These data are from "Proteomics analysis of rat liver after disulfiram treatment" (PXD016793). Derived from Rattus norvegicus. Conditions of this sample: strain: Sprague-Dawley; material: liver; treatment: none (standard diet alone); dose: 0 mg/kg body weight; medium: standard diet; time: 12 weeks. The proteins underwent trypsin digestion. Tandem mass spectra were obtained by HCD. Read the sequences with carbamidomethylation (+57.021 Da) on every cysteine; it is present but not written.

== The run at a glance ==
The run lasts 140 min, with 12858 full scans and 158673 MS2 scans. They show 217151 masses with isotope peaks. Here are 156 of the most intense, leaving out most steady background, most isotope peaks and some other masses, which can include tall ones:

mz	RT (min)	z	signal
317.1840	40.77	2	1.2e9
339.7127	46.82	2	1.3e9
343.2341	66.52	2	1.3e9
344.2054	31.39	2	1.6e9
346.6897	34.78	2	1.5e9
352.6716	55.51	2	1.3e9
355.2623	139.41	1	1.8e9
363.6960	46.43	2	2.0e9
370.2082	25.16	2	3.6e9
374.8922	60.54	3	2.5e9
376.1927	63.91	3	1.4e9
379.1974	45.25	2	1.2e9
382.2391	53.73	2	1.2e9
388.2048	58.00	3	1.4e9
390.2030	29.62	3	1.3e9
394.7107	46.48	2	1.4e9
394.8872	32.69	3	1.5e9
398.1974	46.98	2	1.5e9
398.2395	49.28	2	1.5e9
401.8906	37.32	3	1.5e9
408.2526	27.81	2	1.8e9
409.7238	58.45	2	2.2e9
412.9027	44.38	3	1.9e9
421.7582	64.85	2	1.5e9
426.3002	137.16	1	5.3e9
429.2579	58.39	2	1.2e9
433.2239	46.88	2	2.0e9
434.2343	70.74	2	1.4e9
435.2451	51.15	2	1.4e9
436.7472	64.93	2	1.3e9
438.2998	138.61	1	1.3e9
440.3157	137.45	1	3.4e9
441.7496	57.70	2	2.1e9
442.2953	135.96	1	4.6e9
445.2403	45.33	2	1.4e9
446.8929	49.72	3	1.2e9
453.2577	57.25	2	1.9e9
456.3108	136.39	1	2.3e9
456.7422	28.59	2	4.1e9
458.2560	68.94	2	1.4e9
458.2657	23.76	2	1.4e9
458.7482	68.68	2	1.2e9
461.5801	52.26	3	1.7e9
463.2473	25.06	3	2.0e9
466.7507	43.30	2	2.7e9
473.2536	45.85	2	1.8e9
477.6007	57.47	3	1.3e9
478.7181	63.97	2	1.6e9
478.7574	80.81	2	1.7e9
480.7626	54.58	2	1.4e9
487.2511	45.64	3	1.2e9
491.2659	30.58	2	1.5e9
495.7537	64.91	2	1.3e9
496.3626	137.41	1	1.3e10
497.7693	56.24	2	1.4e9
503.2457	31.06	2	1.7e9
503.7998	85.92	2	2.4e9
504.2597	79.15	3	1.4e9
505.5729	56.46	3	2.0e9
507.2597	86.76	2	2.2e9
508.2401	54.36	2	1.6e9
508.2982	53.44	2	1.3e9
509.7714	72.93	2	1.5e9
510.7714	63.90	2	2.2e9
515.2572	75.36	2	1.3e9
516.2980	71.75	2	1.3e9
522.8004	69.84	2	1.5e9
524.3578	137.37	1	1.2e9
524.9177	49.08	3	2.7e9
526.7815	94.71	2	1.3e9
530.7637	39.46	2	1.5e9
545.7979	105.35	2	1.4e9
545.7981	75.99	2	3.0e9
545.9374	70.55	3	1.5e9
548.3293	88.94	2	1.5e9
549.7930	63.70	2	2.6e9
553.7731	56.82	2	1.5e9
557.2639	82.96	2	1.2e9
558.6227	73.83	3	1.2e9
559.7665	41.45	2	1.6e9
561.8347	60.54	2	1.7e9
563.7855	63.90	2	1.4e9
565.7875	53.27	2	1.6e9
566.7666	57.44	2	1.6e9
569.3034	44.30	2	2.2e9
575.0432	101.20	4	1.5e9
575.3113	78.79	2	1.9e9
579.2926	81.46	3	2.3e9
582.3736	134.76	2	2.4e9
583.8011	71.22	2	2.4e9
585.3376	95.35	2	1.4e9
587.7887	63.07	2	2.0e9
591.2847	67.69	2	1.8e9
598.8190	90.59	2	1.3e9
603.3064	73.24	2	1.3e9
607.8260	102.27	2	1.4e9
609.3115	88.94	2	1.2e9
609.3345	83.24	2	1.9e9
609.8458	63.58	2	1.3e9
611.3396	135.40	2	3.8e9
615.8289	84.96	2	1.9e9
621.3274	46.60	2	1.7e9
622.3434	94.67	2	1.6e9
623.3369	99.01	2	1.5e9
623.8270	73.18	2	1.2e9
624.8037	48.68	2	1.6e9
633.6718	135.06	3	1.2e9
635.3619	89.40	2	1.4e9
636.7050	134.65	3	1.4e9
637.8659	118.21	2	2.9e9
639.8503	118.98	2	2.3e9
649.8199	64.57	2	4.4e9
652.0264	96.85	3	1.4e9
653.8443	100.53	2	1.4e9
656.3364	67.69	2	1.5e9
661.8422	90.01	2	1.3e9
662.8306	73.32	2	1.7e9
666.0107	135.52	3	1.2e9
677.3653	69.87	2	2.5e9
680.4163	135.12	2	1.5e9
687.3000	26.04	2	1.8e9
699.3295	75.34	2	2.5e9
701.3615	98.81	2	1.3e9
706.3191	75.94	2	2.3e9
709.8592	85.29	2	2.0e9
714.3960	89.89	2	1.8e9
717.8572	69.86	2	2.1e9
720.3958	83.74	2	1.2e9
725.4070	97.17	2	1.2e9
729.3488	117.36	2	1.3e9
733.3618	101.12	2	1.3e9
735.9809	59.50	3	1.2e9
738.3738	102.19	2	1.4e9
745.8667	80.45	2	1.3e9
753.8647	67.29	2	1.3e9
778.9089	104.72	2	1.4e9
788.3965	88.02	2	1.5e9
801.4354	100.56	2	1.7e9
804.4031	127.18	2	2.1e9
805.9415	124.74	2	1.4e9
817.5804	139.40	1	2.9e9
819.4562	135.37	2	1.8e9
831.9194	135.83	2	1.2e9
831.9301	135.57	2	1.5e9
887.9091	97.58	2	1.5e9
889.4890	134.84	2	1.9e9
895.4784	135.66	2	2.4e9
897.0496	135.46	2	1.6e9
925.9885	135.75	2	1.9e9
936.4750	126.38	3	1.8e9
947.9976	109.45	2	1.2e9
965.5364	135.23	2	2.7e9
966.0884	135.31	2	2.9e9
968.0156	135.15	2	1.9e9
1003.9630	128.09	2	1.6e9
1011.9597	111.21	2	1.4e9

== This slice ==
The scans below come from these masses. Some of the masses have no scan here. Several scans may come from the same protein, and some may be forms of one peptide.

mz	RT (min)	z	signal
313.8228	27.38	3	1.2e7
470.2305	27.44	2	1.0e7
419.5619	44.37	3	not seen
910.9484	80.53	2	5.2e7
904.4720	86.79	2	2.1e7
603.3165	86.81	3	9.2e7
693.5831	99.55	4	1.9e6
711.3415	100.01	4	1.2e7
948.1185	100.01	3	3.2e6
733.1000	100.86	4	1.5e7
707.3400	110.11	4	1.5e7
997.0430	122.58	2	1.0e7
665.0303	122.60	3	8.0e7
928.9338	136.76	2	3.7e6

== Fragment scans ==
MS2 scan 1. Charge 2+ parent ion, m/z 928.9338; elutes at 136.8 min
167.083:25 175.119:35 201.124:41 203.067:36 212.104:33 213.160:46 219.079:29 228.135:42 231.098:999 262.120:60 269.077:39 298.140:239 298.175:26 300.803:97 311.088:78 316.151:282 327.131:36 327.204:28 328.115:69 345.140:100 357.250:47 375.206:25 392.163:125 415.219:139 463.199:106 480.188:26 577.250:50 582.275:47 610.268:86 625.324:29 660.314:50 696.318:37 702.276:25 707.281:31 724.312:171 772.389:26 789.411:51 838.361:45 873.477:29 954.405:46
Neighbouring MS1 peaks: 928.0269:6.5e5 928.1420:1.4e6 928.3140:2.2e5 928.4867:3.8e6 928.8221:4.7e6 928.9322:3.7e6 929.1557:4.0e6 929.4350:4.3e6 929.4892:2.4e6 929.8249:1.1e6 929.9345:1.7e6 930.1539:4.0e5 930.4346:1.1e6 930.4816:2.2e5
Peptide: DSIVLNFNPFM(ox)AFNPD
Confidence: 85%
Other possibilities: none found
Fragment assignments:
231.098,y2
345.140,y3
954.405,y8
203.067,b2
316.151,b3
415.219,b4
789.411,b7
327.131,y3-18
328.115,y3-17
298.140,b3-18
625.324,b6-17
772.389,b7-17
201.124,int. SI
212.104,int. NP
213.160,int. IV
219.079,int. M(ox)A
228.135,int. LN
262.120,int. NF
327.204,int. VLN
375.206,int. LNF
392.163,int. PFM(ox)
463.199,int. PFM(ox)A
480.188,int. M(ox)AFN
610.268,int. PFM(ox)AF
724.312,int. PFM(ox)AFN

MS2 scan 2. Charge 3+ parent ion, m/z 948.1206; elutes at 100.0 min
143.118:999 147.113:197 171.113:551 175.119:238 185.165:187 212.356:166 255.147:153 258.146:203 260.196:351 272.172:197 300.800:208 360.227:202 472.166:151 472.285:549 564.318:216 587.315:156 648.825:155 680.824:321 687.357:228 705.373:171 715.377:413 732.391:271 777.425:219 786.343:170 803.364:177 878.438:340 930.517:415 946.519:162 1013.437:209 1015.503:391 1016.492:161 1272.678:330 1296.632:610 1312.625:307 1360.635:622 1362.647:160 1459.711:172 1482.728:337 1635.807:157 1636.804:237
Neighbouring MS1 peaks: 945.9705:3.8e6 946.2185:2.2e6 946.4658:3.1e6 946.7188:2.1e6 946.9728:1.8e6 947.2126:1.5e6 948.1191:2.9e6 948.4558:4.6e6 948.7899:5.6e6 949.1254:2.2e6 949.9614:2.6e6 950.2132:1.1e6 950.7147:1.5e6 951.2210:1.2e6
Peptide: AVSGPDDYLQHSIVPTM(ox)HYQDSLPR
Confidence: 85%
Other possibilities: none found
Fragment assignments:
175.119,y1
272.172,y2
472.285,y4
587.315,y5
715.377,y6
878.438,y7
1015.503,y8
1360.635,y11
680.824,y11^2
1459.711,y12
171.113,b2
258.146,b3
1482.728,b14
255.147,y2-17
1296.632,y11-64
648.825,y11-64^2
143.118,a2

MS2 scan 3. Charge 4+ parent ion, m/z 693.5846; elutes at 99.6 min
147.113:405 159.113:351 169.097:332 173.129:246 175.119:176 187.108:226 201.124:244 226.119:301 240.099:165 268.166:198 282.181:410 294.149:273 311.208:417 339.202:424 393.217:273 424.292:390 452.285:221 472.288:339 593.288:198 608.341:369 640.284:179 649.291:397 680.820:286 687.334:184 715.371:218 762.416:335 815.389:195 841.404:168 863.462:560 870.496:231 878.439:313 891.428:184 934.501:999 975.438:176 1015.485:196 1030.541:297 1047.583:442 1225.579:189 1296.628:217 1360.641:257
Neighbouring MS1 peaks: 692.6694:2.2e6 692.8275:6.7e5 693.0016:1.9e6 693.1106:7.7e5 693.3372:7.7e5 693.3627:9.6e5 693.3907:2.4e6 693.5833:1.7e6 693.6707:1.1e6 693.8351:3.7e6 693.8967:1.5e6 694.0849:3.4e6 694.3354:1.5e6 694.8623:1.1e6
Against scan 2, this peptide measures about 71.03 Da lighter. Shared peaks include that scan's y1, y4, y6, y7, y8, y11 and y11^2.
Peptide: VSGPDDYLQHSIVPTM(ox)HYQDSLPR
Confidence: 85%
Other possibilities: none found
Fragment assignments:
175.119,y1
472.288,y4
715.371,y6
878.439,y7
1015.485,y8
1360.641,y11
680.820,y11^2
891.428,y23^3
187.108,b2
975.438,b9
1296.628,y11-64
169.097,b2-18
226.119,b3-18
159.113,a2

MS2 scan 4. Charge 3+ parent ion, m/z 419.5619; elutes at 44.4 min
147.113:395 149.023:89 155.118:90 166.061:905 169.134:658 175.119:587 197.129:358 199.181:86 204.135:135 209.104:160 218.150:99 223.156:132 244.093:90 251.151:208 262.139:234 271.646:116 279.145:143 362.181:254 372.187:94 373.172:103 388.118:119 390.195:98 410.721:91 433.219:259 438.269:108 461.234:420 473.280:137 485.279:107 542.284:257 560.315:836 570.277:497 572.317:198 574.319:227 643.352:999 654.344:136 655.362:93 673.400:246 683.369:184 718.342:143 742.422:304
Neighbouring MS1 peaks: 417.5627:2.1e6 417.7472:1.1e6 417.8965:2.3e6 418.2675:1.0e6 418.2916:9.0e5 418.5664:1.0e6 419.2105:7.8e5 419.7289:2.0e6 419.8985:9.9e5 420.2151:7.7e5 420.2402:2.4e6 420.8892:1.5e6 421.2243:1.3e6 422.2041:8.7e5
Peptide: (pyro)-ELHAHLLAQDK
Confidence: 60%
Other possibilities: none found
Fragment assignments:
147.113,y1
262.139,y2
390.195,y3
461.234,y4
574.319,y5
362.181,b3
433.219,b4
570.277,b5
372.187,y3-18
373.172,y3-17
197.129,a2
542.284,a5

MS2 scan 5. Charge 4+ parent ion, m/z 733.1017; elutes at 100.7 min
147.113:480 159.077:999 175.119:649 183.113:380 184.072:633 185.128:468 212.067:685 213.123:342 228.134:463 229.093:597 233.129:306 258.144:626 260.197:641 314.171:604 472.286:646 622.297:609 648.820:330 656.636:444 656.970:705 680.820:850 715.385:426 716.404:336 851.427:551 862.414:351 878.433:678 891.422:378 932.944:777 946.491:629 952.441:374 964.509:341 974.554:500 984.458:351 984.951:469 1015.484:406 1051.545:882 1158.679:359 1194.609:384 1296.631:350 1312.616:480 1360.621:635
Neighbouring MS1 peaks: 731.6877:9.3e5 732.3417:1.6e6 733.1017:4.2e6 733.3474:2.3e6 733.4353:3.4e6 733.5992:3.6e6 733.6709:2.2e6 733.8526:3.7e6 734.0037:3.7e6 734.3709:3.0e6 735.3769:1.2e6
Relative to scan 2, the neutral mass is about 87.04 Da heavier. Recurring here: that scan's y1, y4, y6, y7, y8, y11 and y11^2. Moved by the same mass: scan 2's b2 to 258.144 (b3 here).
Peptide: SAVSGPDDYLQHSIVPTM(ox)HYQDSLPR
Confidence: 85%
Other possibilities: none found
Fragment assignments:
175.119,y1
472.286,y4
715.385,y6
878.433,y7
1015.484,y8
1360.621,y11
680.820,y11^2
862.414,y22^3
891.422,y23^3
159.077,b2
258.144,b3
228.134,y4-17^2
1296.631,y11-64
648.820,y11-64^2

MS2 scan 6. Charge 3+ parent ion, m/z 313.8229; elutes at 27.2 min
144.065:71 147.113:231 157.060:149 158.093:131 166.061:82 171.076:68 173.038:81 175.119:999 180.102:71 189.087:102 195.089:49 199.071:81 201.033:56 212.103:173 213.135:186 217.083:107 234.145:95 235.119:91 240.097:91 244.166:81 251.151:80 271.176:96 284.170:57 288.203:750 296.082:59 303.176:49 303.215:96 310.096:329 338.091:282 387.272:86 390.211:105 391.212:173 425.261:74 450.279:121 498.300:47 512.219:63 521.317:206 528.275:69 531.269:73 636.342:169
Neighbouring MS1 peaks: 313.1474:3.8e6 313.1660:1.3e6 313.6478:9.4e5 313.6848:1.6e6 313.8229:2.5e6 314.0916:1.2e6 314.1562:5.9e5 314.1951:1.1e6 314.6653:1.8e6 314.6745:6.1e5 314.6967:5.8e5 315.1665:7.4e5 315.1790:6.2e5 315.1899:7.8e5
Peptide: SDTDAFKR
Confidence: 99%
Other possibilities: none found
Fragment assignments:
175.119,y1
303.215,y2
450.279,y3
521.317,y4
636.342,y5
158.093,y1-17

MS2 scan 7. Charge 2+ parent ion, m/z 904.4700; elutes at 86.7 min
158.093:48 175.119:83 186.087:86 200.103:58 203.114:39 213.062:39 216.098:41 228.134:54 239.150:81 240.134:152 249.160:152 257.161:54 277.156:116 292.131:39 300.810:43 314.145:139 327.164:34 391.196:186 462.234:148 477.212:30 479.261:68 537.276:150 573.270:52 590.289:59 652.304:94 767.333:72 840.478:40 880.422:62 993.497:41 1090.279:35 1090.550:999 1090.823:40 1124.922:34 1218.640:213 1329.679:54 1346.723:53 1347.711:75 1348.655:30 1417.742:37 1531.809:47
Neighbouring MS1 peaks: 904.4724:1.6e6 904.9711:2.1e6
Peptide: YLNAQKPLLDDSQFR
Confidence: 99%
Other possibilities: none found
Fragment assignments:
175.119,y1
537.276,y4
652.304,y5
767.333,y6
880.422,y7
993.497,y8
1090.550,y9
1218.640,y10
1346.723,y11
1417.742,y12
1531.809,y13
277.156,b2
391.196,b3
462.234,b4
590.289,b5
158.093,y1-17
1329.679,y11-17
573.270,b5-17
249.160,a2
186.087,int. NA
200.103,int. AQ
216.098,int. SQ
228.134,int. LN
257.161,int. QK
314.145,int. NAQ

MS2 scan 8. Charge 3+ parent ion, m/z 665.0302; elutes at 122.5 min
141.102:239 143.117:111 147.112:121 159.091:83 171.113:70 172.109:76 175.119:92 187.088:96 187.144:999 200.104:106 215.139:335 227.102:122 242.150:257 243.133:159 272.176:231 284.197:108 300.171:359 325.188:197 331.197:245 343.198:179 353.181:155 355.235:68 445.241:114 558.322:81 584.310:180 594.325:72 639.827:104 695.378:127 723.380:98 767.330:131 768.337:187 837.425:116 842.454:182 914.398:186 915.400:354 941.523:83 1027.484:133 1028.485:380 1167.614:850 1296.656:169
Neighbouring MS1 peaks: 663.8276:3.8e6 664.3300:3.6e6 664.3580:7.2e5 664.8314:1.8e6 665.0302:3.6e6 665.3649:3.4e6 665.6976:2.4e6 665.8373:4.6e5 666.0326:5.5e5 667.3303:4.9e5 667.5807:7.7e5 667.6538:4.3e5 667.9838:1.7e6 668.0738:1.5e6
Peptide: TLQAGLLEPEVFHLNPSK
Confidence: 99%
Other possibilities: none found
Fragment assignments:
147.112,y1
331.197,y3
445.241,y4
558.322,y5
695.378,y6
842.454,y7
941.523,y8
1167.614,y10
584.310,y10^2
1296.656,y11
215.139,b2
343.198,b3
639.827,y11-18^2
325.188,b3-18
187.144,a2
143.117,int. GL-28
171.113,int. GL
172.109,int. QA-28
200.104,int. QA
227.102,int. EP
242.150,int. LQ
243.133,int. LE
284.197,int. GLL
355.235,int. AGLL
723.380,int. PEVFHL

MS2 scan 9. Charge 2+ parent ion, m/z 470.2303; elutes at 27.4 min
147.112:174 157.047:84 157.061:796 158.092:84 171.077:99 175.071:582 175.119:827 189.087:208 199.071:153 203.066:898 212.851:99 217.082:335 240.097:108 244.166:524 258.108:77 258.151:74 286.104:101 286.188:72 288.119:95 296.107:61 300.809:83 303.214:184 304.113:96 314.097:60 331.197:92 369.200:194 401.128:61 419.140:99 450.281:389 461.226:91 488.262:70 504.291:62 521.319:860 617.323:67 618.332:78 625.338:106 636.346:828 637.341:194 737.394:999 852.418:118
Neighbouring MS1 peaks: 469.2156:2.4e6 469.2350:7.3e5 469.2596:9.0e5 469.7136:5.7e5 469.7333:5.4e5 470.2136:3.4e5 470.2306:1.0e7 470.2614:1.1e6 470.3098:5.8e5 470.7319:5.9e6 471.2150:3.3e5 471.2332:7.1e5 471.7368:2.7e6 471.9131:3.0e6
The same neutral mass as scan 6, in a different charge state and at about the same time. The peaks in common include that scan's y1, y2, y3, y4 and y5.
Peptide: SDTDAFKR
Confidence: 99%
Other possibilities: none found
Fragment assignments:
175.119,y1
303.214,y2
450.281,y3
521.319,y4
636.346,y5
737.394,y6
369.200,y6^2
852.418,y7
203.066,b2
304.113,b3
419.140,b4
158.092,y1-17
286.188,y2-17
504.291,y4-17
618.332,y5-18
286.104,b3-18
401.128,b4-18
175.071,a2
461.226,precursor-18^2
189.087,int. DT-28
199.071,int. DT-18
217.082,int. DT
288.119,int. TDA

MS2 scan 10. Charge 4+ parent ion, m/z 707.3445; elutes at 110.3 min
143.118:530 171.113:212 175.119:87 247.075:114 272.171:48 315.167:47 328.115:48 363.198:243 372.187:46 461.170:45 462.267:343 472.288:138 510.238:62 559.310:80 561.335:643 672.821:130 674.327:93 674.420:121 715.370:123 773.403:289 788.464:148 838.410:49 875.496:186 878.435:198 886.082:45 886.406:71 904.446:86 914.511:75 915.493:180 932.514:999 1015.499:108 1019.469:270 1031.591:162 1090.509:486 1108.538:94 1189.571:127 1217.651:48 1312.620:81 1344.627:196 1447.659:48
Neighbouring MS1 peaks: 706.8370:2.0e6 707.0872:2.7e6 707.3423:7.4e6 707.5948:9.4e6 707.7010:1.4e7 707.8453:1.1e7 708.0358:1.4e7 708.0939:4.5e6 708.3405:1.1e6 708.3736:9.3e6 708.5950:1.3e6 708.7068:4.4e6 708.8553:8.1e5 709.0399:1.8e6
Against scan 2, the neutral mass is about 15.99 Da lighter. The peaks in common include that scan's b2, y1, y2, y4, y6, y7 and y8. Shifted by that mass, divided by the ion's charge: that scan's y11 to 1344.627, y11^2 to 672.821.
Peptide: AVSGPDDYLQHSIVPTMHYQDSLPR
Confidence: 90%
Other possibilities: none found
Fragment assignments:
175.119,y1
272.171,y2
472.288,y4
715.370,y6
878.435,y7
1015.499,y8
1344.627,y11
672.821,y11^2
886.082,y23^3
171.113,b2
315.167,b4
143.118,a2
328.115,int. PDD

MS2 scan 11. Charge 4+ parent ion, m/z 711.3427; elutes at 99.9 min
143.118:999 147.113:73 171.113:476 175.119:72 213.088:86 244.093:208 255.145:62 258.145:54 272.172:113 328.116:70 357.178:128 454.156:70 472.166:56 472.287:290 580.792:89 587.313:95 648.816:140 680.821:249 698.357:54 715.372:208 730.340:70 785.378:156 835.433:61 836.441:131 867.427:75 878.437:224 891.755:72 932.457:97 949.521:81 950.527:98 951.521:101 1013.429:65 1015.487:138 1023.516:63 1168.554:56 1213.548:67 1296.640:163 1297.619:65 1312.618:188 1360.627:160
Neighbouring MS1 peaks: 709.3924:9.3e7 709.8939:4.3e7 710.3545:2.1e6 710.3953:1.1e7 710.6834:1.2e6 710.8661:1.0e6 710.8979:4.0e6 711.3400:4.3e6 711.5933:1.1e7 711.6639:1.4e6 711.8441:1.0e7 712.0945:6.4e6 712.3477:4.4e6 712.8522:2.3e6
The same neutral mass as scan 2, in a different charge state and at about the same time. Shared peaks include that scan's y2, y4, y5, y6, y7, y8, y11 and y11^2.
Peptide: AVSGPDDYLQHSIVPTM(ox)HYQDSLPR
Confidence: 85%
Other possibilities: none found
Fragment assignments:
175.119,y1
272.172,y2
472.287,y4
587.313,y5
715.372,y6
878.437,y7
1015.487,y8
1360.627,y11
680.821,y11^2
171.113,b2
258.145,b3
255.145,y2-17
698.357,y6-17
1296.640,y11-64
648.816,y11-64^2
143.118,a2
213.088,int. PD
244.093,int. QD
328.116,int. PDD

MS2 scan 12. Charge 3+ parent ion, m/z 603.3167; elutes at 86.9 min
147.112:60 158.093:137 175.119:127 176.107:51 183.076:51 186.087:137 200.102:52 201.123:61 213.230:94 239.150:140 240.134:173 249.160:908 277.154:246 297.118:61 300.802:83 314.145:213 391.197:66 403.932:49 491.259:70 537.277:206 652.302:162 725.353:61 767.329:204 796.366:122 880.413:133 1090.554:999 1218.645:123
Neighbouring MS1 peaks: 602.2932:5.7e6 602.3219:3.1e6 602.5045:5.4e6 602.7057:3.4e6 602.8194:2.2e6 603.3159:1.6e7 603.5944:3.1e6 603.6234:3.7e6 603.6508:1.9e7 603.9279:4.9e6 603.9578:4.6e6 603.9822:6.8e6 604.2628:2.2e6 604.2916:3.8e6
The same neutral mass as scan 7, at another charge and at about the same time. The peaks in common include that scan's b3, y1, y4, y5, y6, y7, y9 and y10.
Peptide: YLNAQKPLLDDSQFR
Confidence: 99%
Other possibilities: none found
Fragment assignments:
175.119,y1
537.277,y4
652.302,y5
767.329,y6
880.413,y7
1090.554,y9
1218.645,y10
277.154,b2
391.197,b3
158.093,y1-17
249.160,a2
186.087,int. NA
200.102,int. AQ
314.145,int. NAQ

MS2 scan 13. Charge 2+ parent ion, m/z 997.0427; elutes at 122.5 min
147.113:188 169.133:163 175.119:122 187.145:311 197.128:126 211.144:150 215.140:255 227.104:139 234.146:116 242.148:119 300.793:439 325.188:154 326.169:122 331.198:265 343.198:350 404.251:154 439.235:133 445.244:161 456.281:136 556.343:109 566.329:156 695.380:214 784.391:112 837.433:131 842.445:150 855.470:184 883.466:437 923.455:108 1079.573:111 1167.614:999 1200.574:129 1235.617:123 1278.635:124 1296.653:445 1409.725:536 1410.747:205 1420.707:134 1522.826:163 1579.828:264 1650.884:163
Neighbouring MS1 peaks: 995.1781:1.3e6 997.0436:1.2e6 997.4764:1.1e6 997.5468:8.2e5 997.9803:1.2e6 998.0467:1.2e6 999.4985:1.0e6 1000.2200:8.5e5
The same neutral mass as scan 8, in a different charge state and at about the same time. Recurring here: that scan's b3, y1, y3, y4, y6, y7, y10 and y11.
Peptide: TLQAGLLEPEVFHLNPSK
Confidence: 99%
Other possibilities: none found
Fragment assignments:
147.113,y1
234.146,y2
331.198,y3
445.244,y4
695.380,y6
842.445,y7
1167.614,y10
1296.653,y11
1409.725,y12
1522.826,y13
1579.828,y14
1650.884,y15
215.140,b2
343.198,b3
1278.635,y11-18
197.128,b2-18
325.188,b3-18
326.169,b3-17
566.329,b6-18
187.145,a2
227.104,int. EP
242.148,int. LQ

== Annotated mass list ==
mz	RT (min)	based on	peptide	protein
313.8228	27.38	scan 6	SDTDAFKR	Cpt2
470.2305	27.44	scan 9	SDTDAFKR	Cpt2
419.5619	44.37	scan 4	(pyro)-ELHAHLLAQDK (uncertain)	Cpt2, if the peptide is right
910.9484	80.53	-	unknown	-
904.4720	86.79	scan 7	YLNAQKPLLDDSQFR	Cpt2
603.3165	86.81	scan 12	YLNAQKPLLDDSQFR	Cpt2
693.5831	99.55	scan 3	VSGPDDYLQHSIVPTM(ox)HYQDSLPR	Cpt2
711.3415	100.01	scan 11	AVSGPDDYLQHSIVPTM(ox)HYQDSLPR	Cpt2
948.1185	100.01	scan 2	AVSGPDDYLQHSIVPTM(ox)HYQDSLPR	Cpt2
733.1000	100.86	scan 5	SAVSGPDDYLQHSIVPTM(ox)HYQDSLPR	Cpt2
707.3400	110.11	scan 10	AVSGPDDYLQHSIVPTMHYQDSLPR	Cpt2
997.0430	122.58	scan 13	TLQAGLLEPEVFHLNPSK	Cpt2
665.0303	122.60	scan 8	TLQAGLLEPEVFHLNPSK	Cpt2
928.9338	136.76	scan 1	DSIVLNFNPFM(ox)AFNPD	Cpt2

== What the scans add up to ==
- Scans 1, 2, 3, 5, 6, 7, 8, 9, 10, 11, 12 and 13: 7 peptides of Carnitine O-palmitoyltransferase 2, mitochondrial (Cpt2, P18886). These scans cover residues 26-51, 64-78, 125-140 and 165-190 of its 658 residues. Scan 4 may belong here too.